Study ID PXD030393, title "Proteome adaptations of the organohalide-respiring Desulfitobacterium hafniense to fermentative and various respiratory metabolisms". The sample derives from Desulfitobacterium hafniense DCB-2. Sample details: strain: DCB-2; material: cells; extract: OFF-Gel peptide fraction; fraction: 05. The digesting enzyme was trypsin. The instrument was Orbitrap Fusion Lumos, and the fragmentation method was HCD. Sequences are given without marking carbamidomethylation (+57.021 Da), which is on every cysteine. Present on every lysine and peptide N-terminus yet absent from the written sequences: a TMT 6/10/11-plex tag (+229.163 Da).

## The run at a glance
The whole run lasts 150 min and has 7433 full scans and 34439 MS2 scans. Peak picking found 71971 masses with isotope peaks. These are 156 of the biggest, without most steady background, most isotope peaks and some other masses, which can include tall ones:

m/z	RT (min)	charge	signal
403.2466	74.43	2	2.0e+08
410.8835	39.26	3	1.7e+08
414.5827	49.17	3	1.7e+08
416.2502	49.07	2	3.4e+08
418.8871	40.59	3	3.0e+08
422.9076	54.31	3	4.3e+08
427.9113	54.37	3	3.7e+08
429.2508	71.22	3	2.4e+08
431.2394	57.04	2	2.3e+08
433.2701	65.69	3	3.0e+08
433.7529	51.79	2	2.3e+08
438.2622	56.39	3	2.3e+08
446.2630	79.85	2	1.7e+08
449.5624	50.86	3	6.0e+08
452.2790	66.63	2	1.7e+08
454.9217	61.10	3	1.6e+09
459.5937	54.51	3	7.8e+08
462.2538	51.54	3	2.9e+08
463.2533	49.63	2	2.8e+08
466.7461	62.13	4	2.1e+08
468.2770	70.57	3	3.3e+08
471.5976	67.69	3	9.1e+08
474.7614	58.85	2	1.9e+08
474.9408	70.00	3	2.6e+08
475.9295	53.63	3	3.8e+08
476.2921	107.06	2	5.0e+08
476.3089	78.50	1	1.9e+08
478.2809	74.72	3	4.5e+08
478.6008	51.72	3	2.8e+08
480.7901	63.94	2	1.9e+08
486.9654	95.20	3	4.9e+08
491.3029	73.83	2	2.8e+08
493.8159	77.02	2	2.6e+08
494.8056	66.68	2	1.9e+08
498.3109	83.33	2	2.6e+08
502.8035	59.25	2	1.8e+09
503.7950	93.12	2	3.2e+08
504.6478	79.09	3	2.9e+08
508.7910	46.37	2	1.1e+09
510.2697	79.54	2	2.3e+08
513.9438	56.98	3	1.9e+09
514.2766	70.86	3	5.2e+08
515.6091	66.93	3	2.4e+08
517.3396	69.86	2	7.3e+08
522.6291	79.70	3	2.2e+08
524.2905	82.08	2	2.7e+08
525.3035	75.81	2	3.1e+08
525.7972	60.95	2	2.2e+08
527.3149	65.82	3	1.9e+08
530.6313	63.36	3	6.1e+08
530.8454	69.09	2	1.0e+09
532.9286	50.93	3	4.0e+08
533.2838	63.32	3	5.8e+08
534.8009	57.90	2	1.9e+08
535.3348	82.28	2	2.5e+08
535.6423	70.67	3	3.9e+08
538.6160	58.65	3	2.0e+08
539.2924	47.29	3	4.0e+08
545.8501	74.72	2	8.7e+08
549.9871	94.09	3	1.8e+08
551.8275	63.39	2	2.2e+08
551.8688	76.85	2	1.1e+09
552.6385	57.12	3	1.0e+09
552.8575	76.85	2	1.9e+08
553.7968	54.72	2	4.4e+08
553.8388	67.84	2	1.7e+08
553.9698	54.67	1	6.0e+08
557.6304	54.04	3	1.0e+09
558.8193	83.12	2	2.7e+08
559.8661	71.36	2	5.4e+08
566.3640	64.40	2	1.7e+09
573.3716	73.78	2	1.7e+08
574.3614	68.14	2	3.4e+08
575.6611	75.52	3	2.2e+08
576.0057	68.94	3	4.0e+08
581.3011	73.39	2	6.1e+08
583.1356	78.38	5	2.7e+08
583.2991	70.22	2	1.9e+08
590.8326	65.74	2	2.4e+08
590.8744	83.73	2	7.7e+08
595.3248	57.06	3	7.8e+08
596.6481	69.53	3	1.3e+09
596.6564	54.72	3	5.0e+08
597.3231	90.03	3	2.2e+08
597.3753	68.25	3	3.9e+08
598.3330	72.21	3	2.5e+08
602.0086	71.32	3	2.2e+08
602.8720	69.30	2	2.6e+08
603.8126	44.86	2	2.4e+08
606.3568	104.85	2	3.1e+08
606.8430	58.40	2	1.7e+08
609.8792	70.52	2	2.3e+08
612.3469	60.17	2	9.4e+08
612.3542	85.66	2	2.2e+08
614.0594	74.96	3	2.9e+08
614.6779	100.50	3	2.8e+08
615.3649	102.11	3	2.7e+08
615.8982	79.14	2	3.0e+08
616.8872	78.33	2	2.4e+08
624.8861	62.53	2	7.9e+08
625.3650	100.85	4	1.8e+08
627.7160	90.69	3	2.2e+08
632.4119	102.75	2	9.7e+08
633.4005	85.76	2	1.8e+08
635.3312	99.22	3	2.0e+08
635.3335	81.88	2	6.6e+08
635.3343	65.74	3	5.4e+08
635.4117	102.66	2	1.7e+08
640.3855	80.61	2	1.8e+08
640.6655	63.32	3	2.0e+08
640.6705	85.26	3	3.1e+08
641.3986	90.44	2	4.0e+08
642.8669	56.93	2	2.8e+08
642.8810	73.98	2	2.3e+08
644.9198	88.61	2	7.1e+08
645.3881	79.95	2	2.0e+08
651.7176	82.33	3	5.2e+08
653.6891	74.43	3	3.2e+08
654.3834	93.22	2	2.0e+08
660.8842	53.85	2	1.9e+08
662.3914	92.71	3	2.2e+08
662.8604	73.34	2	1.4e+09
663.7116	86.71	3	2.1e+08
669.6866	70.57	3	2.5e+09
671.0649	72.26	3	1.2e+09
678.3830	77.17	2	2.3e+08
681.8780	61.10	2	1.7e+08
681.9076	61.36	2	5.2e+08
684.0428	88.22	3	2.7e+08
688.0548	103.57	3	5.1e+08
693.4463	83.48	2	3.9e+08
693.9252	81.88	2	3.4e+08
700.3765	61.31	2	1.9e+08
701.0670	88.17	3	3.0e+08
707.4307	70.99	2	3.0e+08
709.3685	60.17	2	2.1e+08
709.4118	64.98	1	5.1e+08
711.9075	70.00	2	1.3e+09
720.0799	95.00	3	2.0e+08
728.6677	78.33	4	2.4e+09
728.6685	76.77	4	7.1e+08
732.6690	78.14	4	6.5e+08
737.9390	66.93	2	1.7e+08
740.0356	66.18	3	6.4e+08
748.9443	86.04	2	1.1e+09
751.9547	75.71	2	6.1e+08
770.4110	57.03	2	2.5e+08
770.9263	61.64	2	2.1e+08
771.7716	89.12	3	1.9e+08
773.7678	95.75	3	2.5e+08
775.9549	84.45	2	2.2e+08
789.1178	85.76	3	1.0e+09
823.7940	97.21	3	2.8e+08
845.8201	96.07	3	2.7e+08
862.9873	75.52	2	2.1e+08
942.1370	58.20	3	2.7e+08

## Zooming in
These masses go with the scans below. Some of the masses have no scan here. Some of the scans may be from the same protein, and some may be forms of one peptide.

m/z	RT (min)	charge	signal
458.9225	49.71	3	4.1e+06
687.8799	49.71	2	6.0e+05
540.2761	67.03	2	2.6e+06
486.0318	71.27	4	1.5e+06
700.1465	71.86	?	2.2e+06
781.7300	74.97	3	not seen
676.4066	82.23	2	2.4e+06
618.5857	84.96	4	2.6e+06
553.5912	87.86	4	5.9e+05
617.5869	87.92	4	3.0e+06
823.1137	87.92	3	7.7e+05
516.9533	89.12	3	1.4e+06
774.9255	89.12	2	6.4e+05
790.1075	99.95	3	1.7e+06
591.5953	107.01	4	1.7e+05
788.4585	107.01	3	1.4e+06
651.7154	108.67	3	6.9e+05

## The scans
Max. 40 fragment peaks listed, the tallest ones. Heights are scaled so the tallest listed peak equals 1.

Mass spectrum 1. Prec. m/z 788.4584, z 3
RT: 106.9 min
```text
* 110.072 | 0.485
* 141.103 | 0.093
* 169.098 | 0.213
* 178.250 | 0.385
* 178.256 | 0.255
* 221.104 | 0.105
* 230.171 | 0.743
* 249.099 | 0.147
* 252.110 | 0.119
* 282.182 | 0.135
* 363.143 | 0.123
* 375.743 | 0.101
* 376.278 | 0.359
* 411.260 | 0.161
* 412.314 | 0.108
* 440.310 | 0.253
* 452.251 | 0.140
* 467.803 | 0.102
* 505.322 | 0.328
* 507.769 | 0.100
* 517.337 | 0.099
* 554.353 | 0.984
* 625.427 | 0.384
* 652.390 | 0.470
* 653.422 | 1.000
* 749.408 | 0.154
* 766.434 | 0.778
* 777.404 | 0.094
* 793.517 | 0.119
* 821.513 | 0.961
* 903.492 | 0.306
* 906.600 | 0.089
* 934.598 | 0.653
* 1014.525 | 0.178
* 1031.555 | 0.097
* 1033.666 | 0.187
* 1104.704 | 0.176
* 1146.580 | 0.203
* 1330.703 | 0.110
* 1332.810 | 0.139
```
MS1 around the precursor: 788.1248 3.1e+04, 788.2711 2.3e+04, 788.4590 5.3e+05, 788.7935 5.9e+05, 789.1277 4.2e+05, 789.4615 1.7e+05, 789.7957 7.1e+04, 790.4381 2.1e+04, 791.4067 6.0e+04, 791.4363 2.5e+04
Best hit: PINVPAIVALDQHNFEK
Chance of being right: 0.99
Peak labels: 376.278 = y1, 505.322 = y2, 652.390 = y3, 766.434 = y4, 903.492 = y5, 452.251 = y5++, 1031.555 = y6, 1146.580 = y7, 1330.703 = y9, 440.310 = b2, 554.353 = b3, 653.422 = b4, 821.513 = b6, 934.598 = b7, 1033.666 = b8, 1104.704 = b9, 1332.810 = b11, 749.408 = y4-NH3, 1014.525 = y6-NH3, 507.769 = y6-NH3++, 412.314 = a2, 625.427 = a4, 793.517 = a6, 906.600 = a7, 141.103 = internal PA-CO, 169.098 = internal PA, 252.110 = internal HN, 282.182 = internal PAI, 110.072 = imm H, 230.171 = tag ion

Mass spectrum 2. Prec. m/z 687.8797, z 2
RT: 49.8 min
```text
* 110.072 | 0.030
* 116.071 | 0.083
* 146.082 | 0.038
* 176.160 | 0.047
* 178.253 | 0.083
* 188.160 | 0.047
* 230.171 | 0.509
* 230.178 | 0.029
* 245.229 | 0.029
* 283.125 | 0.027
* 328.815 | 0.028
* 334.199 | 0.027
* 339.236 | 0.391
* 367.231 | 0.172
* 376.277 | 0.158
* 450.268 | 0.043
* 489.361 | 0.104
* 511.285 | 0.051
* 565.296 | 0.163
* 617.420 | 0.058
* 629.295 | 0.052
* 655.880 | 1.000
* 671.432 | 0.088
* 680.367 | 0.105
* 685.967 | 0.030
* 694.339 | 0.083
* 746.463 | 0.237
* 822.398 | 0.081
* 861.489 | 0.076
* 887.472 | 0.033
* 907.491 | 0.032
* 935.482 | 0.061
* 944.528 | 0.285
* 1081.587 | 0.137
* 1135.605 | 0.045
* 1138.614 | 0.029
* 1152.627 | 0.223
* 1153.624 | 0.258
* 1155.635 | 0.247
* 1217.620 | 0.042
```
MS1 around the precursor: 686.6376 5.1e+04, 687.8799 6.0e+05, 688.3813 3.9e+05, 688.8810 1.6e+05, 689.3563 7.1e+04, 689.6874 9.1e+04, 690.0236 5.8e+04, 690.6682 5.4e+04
Best hit: HM(+15.99)DEQLK
Chance of being right: 0.99
Peak labels: 376.277 = y1, 489.361 = y2, 617.420 = y3, 746.463 = y4, 861.489 = y5, 367.231 = b1, 629.295 = b3, 944.528 = y6-CH4SO, 450.268 = b2-CH4SO, 565.296 = b3-CH4SO, 694.339 = b4-CH4SO, 822.398 = b5-CH4SO, 935.482 = b6-CH4SO, 339.236 = a1, 655.880 = prec-CH4SO++, 110.072 = imm H, 230.171 = tag ion

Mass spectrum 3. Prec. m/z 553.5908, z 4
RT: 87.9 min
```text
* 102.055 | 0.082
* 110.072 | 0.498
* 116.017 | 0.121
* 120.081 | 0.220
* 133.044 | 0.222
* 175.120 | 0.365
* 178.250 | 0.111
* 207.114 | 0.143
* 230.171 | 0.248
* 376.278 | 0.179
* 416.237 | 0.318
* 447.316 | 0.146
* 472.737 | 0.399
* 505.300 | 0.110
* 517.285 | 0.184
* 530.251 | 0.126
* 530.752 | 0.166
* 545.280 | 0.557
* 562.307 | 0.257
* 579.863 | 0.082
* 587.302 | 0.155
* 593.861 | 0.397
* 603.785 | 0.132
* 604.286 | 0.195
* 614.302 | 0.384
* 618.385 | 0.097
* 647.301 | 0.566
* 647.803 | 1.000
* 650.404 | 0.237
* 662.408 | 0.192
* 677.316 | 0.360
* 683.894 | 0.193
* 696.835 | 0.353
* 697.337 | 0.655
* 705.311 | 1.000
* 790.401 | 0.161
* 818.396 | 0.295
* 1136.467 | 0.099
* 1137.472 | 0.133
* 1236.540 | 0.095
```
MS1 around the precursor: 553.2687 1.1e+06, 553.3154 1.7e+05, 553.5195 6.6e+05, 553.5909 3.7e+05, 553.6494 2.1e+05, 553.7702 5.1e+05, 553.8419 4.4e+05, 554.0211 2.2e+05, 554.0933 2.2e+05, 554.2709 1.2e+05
Best hit: LKDELELHLSQAK
Chance of being right: 0.80
Peak labels: 376.278 = y1, 447.316 = y2, 662.408 = y4, 593.861 = b6++, 650.404 = b7++, 102.055 = imm E, 110.072 = imm H, 230.171 = tag ion

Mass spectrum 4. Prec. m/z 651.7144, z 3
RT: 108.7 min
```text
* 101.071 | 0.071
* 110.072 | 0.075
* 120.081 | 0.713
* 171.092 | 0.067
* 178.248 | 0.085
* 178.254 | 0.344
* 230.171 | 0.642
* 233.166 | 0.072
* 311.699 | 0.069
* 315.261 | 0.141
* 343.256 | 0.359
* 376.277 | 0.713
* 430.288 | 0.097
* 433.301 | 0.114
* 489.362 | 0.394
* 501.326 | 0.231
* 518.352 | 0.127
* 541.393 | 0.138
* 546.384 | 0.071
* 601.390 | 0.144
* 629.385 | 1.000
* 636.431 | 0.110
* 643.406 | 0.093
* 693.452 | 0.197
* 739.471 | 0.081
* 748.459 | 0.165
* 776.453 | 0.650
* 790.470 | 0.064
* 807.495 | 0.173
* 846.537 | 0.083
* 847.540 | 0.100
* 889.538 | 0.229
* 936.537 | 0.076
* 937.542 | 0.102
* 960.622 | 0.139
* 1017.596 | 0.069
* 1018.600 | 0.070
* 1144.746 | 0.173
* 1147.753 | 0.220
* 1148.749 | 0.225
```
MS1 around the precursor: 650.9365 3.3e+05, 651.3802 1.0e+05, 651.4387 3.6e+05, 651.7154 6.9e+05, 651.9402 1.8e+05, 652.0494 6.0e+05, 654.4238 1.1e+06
Best hit: LSAQFLQENGFIK
Chance of being right: 0.99
Peak labels: 376.277 = y1, 489.362 = y2, 636.431 = y3, 693.452 = y4, 807.495 = y5, 936.537 = y6, 343.256 = b1, 430.288 = b2, 501.326 = b3, 629.385 = b4, 776.453 = b5, 889.538 = b6, 1017.596 = b7, 790.470 = y5-NH3, 315.261 = a1, 601.390 = a4, 748.459 = a5, 101.071 = imm Q, 120.081 = imm F, 230.171 = tag ion, 1018.600 = b7 iso1

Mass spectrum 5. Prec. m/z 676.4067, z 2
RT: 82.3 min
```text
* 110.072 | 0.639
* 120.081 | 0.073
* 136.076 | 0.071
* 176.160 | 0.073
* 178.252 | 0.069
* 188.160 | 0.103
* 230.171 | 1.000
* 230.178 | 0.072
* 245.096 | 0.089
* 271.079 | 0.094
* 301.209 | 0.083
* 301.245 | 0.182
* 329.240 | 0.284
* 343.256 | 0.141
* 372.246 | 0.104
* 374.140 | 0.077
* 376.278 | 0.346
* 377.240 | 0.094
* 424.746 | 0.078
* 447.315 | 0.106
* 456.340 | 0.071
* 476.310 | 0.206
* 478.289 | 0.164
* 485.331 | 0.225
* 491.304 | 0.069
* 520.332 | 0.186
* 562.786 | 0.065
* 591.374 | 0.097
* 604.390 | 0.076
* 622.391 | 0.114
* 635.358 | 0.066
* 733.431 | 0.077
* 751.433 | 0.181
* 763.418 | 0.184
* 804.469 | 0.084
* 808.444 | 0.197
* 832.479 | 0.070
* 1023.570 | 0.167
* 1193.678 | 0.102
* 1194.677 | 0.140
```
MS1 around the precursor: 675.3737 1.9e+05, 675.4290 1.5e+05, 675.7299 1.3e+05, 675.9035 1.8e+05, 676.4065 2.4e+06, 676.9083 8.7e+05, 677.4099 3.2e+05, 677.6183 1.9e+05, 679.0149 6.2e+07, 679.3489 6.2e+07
Best hit: VFIGADSGK
Chance of being right: 0.99
Peak labels: 376.278 = y1, 520.332 = y3, 635.358 = y4, 763.418 = y6, 1023.570 = y8, 329.240 = b1, 476.310 = b2, 832.479 = b6, 301.245 = a1, 120.081 = imm F, 230.171 = tag ion

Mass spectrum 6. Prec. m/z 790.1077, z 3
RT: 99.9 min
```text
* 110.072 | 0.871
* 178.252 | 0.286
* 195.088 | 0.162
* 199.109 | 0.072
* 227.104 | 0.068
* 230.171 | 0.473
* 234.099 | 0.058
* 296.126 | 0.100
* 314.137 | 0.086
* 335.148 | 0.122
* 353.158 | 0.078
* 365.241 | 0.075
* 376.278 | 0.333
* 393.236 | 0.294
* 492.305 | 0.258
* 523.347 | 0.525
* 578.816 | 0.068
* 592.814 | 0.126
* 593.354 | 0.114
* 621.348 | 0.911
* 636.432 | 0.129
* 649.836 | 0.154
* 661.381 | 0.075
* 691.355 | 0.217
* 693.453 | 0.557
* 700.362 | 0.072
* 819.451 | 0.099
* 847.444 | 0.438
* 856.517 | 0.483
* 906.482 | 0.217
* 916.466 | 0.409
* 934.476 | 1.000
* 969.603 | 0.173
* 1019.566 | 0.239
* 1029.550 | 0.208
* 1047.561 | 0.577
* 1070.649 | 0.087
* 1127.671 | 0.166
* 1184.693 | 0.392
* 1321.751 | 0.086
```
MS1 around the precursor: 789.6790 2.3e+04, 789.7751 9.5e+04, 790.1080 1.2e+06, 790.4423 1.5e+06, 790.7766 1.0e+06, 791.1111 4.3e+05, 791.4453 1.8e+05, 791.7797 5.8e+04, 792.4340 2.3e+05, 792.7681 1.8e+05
Best hit: YVEPESIHGGTLYGIFK
Chance of being right: 0.99
Peak labels: 376.278 = y1, 523.347 = y2, 636.432 = y3, 693.453 = y4, 856.517 = y5, 969.603 = y6, 1070.649 = y7, 1127.671 = y8, 1184.693 = y9, 1321.751 = y10, 661.381 = y10++, 393.236 = b1, 492.305 = b2, 621.348 = b3, 847.444 = b5, 934.476 = b6, 1047.561 = b7, 592.814 = b8++, 649.836 = b10++, 700.362 = b11++, 916.466 = b6-H2O, 1029.550 = b7-H2O, 691.355 = b11-H2O++, 365.241 = a1, 593.354 = a3, 819.451 = a5, 906.482 = a6, 1019.566 = a7, 195.088 = internal HG, 199.109 = internal EP-CO, 227.104 = internal EP, 296.126 = internal PES-H2O, 314.137 = internal PES, 353.158 = internal HGGT, 110.072 = imm H, 230.171 = tag ion

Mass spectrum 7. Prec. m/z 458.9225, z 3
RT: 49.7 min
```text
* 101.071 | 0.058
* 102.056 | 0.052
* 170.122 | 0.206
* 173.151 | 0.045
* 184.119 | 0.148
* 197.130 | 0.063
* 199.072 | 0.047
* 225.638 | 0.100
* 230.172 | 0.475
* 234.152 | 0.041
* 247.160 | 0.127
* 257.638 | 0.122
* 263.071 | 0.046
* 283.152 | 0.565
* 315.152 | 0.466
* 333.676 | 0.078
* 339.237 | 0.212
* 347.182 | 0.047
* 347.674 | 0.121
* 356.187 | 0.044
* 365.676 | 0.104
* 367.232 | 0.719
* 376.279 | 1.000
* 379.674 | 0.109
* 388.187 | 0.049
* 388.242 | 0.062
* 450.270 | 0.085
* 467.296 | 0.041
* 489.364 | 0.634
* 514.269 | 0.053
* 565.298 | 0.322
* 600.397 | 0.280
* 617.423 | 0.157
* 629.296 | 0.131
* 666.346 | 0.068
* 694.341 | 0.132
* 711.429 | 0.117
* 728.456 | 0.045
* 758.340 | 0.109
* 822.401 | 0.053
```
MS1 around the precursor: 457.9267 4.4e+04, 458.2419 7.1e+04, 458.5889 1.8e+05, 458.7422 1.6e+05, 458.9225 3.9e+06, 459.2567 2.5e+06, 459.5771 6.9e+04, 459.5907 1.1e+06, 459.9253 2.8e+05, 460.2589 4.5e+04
The same neutral mass as scan 2, in a different charge state and at about the same time. The peaks in common include scan 2's b1, b3, y1, y2 and y3.
Best hit: HM(+15.99)DEQLK
Chance of being right: 0.99
Peak labels: 376.279 = y1, 489.364 = y2, 617.423 = y3, 367.232 = b1, 184.119 = b1++, 514.269 = b2, 257.638 = b2++, 629.296 = b3, 315.152 = b3++, 758.340 = b4, 379.674 = b4++, 600.397 = y3-NH3, 728.456 = y4-H2O, 450.270 = b2-CH4SO, 565.298 = b3-CH4SO, 694.341 = b4-CH4SO, 822.401 = b5-CH4SO, 339.237 = a1, 263.071 = internal M(+15.99)D, 101.071 = imm Q, 102.056 = imm E, 230.172 = tag ion

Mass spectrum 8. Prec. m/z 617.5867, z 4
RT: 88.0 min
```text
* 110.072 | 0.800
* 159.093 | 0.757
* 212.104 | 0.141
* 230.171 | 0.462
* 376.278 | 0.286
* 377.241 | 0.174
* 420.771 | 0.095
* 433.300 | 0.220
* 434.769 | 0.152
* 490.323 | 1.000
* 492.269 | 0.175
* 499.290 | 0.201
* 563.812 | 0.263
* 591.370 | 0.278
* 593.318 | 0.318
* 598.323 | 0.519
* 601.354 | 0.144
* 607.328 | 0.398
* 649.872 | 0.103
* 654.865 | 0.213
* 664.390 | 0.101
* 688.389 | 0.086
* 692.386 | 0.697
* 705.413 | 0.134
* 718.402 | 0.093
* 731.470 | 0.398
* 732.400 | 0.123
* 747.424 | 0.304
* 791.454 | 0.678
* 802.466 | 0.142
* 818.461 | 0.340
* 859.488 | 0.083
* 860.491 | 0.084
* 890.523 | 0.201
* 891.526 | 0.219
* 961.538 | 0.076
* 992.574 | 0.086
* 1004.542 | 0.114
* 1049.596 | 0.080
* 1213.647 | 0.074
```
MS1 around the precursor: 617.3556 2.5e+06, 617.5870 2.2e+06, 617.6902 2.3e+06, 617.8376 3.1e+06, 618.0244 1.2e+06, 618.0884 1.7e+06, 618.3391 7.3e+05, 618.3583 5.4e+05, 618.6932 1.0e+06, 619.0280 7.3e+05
Best hit: FIQLHEESIHWAEQNK
Chance of being right: 0.99
Peak labels: 376.278 = y1, 747.424 = y4, 818.461 = y5, 1004.542 = y6, 377.241 = b1, 490.323 = b2, 731.470 = b4, 434.769 = b5++, 499.290 = b6++, 563.812 = b7++, 1213.647 = b8, 607.328 = b8++, 732.400 = b10++, 601.354 = b3-NH3, 598.323 = b8-H2O++, 654.865 = b9-H2O++, 110.072 = imm H, 159.093 = imm W, 230.171 = tag ion

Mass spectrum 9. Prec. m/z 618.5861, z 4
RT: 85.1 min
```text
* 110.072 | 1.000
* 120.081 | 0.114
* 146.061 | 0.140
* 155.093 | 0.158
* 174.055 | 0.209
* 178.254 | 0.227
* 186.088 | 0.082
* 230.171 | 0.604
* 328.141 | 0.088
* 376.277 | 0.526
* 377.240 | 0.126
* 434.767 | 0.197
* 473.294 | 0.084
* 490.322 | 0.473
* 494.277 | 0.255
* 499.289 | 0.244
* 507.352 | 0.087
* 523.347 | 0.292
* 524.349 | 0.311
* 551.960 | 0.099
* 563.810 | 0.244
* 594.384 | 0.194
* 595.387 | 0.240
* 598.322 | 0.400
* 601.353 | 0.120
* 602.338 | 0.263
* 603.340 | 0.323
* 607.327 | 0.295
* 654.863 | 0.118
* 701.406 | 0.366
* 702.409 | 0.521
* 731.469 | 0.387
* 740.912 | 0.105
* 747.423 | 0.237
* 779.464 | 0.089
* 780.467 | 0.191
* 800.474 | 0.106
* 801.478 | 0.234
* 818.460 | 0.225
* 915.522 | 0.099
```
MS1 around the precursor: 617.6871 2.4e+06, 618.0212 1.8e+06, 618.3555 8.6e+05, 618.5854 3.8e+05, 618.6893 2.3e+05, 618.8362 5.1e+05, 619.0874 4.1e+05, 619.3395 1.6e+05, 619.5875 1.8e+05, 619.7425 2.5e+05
Relative to scan 8, this peptide measures about 4.00 Da heavier. Recurring here: that scan's b4, b5++, b6++, b7++, b8++, y1, y4 and y5.
Best hit: FIQLHEESIHW(+3.99)AEQNK
Chance of being right: 0.85
Peak labels: 376.277 = y1, 747.423 = y4, 818.460 = y5, 377.240 = b1, 490.322 = b2, 731.469 = b4, 434.767 = b5++, 499.289 = b6++, 563.810 = b7++, 607.327 = b8++, 551.960 = b11+++, 473.294 = y2-NH3, 601.353 = b3-NH3, 598.322 = b8-H2O++, 654.863 = b9-H2O++, 328.141 = internal HW(+3.99), 110.072 = imm H, 120.081 = imm F, 230.171 = tag ion

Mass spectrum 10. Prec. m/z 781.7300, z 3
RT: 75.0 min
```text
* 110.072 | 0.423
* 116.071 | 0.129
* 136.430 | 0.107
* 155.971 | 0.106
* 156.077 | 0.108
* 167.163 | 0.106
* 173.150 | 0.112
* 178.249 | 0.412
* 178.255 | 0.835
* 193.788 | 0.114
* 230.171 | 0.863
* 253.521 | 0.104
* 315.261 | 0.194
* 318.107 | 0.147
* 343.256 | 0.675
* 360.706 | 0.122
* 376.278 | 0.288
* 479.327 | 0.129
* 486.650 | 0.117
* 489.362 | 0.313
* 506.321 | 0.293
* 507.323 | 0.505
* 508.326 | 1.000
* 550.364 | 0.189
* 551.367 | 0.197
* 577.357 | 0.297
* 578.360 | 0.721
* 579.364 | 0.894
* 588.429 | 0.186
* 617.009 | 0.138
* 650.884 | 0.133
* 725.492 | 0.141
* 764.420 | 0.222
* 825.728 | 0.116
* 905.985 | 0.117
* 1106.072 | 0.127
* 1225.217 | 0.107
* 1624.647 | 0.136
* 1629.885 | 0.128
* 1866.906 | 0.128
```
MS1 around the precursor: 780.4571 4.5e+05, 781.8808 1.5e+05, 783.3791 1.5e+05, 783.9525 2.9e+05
Best hit: no confident match

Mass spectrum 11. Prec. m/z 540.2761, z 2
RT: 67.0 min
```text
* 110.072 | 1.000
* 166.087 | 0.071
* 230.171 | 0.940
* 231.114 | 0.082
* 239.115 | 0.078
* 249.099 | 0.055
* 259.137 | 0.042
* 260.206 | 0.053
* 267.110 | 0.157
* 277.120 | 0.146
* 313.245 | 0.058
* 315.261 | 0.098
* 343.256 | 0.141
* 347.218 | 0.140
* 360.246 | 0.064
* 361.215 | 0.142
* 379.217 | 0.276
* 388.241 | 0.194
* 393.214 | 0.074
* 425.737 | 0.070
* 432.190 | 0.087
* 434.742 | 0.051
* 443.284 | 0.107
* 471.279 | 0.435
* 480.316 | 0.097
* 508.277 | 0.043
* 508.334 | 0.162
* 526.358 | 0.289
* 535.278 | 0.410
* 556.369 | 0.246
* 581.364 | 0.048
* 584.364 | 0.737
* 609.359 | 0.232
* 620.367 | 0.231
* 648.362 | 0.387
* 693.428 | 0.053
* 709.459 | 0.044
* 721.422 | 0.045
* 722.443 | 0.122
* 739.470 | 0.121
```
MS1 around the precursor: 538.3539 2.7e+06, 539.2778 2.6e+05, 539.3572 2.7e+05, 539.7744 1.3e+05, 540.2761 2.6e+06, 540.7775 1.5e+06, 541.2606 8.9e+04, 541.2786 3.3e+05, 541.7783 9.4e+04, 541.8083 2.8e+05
Best hit: GTM(+15.99)LHEF
Chance of being right: 0.98
Peak labels: 166.087 = y1, 432.190 = y3, 388.241 = b2, 535.278 = b3, 648.362 = b4, 393.214 = b5++, 277.120 = y2-H2O, 471.279 = b3-CH4SO, 584.364 = b4-CH4SO, 721.422 = b5-CH4SO, 360.246 = a2, 620.367 = a4, 508.277 = prec-CH4SO++, 110.072 = imm H, 230.171 = tag ion

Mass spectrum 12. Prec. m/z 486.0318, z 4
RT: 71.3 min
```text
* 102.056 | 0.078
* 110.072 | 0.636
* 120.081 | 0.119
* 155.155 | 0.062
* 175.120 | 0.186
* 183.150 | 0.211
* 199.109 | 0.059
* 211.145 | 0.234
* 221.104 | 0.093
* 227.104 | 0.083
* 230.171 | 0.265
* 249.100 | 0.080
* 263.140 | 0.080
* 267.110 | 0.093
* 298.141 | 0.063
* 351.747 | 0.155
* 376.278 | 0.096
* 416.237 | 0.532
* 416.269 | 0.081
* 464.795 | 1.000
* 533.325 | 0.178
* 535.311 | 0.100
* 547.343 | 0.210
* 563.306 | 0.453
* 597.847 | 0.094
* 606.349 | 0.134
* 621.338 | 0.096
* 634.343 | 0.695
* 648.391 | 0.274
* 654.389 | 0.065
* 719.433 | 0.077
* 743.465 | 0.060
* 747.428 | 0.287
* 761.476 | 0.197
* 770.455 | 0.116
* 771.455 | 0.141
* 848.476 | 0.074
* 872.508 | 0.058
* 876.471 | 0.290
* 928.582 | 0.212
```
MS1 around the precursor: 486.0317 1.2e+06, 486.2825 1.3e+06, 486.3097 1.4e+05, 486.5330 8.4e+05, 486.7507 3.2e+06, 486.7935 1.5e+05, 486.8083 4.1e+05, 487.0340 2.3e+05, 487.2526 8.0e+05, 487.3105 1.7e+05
Best hit: ADFALEHPEAVKR
Chance of being right: 0.99
Peak labels: 175.120 = y1, 351.747 = y4++, 416.269 = y5++, 928.582 = y6, 464.795 = y6++, 533.325 = y7++, 597.847 = y8++, 654.389 = y9++, 416.237 = b2, 563.306 = b3, 634.343 = b4, 747.428 = b5, 876.471 = b6, 535.311 = a3, 606.349 = a4, 719.433 = a5, 848.476 = a6, 199.109 = internal PE-CO, 227.104 = internal PE, 249.100 = internal EH-H2O, 267.110 = internal EH, 298.141 = internal PEA, 102.056 = imm E, 110.072 = imm H, 120.081 = imm F, 230.171 = tag ion

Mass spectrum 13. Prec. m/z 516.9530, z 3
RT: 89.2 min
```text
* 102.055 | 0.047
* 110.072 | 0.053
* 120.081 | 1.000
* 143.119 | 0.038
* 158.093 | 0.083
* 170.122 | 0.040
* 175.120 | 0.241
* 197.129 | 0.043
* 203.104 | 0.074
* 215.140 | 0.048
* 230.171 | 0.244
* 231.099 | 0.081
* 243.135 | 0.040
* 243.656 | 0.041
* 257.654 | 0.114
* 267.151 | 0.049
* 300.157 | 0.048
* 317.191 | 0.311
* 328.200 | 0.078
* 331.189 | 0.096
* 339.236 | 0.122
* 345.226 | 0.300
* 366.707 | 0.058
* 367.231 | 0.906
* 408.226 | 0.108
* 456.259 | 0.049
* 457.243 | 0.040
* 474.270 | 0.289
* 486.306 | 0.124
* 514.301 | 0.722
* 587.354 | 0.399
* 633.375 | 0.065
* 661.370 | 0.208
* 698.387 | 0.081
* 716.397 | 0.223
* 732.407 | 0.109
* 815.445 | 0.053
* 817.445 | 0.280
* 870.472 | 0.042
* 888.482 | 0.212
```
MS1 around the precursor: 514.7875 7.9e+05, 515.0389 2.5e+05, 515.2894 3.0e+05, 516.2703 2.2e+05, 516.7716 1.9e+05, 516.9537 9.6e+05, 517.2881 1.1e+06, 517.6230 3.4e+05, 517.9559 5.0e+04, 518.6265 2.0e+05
Best hit: HFFATELEGLR
Chance of being right: 0.99
Peak labels: 175.120 = y1, 345.226 = y3, 474.270 = y4, 587.354 = y5, 716.397 = y6, 817.445 = y7, 888.482 = y8, 367.231 = b1, 514.301 = b2, 257.654 = b2++, 661.370 = b3, 331.189 = b3++, 732.407 = b4, 366.707 = b4++, 158.093 = y1-NH3, 328.200 = y3-NH3, 456.259 = y4-H2O, 457.243 = y4-NH3, 698.387 = y6-H2O, 870.472 = y8-H2O, 815.445 = b5-H2O, 408.226 = b5-H2O++, 339.236 = a1, 486.306 = a2, 633.375 = a3, 203.104 = internal TE-CO, 215.140 = internal EL-CO, 231.099 = internal TE, 243.135 = internal EL, 300.157 = internal LEG, 102.055 = imm E, 110.072 = imm H, 120.081 = imm F, 230.171 = tag ion

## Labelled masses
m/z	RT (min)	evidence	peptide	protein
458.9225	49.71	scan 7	HM(+15.99)DEQLK	Putative transcriptional regulator, PucR family (B8FWW7)
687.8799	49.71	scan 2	HM(+15.99)DEQLK	Putative transcriptional regulator, PucR family (B8FWW7)
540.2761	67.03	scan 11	GTM(+15.99)LHEF	Aliphatic sulfonates family ABC transporter, periplsmic ligand-binding protein (B8FQX1)
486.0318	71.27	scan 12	ADFALEHPEAVKR	Aliphatic sulfonates family ABC transporter, periplsmic ligand-binding protein (B8FQX1)
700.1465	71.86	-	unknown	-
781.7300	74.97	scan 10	unknown	-
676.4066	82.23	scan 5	VFIGADSGK	Prokaryotic membrane lipoprotein lipid attachment site profile (B8FUF6)
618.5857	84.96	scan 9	FIQLHEESIHW(+3.99)AEQNK	Aliphatic sulfonates family ABC transporter, periplsmic ligand-binding protein (B8FQX1)
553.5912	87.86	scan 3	LKDELELHLSQAK (uncertain)	Putative transcriptional regulator, PucR family (B8FWW7), if the peptide is right
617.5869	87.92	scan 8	FIQLHEESIHWAEQNK	Aliphatic sulfonates family ABC transporter, periplsmic ligand-binding protein (B8FQX1)
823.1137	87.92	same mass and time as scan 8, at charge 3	FIQLHEESIHWAEQNK	Aliphatic sulfonates family ABC transporter, periplsmic ligand-binding protein (B8FQX1)
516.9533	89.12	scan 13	HFFATELEGLR	Putative transcriptional regulator, PucR family (B8FWW7)
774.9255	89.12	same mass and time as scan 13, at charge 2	HFFATELEGLR	Putative transcriptional regulator, PucR family (B8FWW7)
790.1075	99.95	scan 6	YVEPESIHGGTLYGIFK	Prokaryotic membrane lipoprotein lipid attachment site profile (B8FUF6)
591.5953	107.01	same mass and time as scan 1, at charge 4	PINVPAIVALDQHNFEK	Aliphatic sulfonates family ABC transporter, periplsmic ligand-binding protein (B8FQX1)
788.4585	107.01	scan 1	PINVPAIVALDQHNFEK	Aliphatic sulfonates family ABC transporter, periplsmic ligand-binding protein (B8FQX1)
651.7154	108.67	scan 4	LSAQFLQENGFIK	Aliphatic sulfonates family ABC transporter, periplsmic ligand-binding protein (B8FQX1)

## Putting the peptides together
- Scans 1, 4, 8, 9, 11 and 12: 5 peptides of Aliphatic sulfonates family ABC transporter, periplsmic ligand-binding protein (Dhaf_3641, B8FQX1). These scans cover residues 51-67, 156-162, 235-263 and 304-316 of its 333 residues.
- Scans 2, 7 and 13: 2 peptides of Putative transcriptional regulator, PucR family (Dhaf_0789, B8FWW7). These scans cover residues 183-189 and 250-260 of its 421 residues. Scan 3 may belong here too.
- Scans 5 and 6: 2 peptides of Prokaryotic membrane lipoprotein lipid attachment site profile (Dhaf_2543, B8FUF6). These scans cover residues 291-299 and 333-349 of its 392 residues.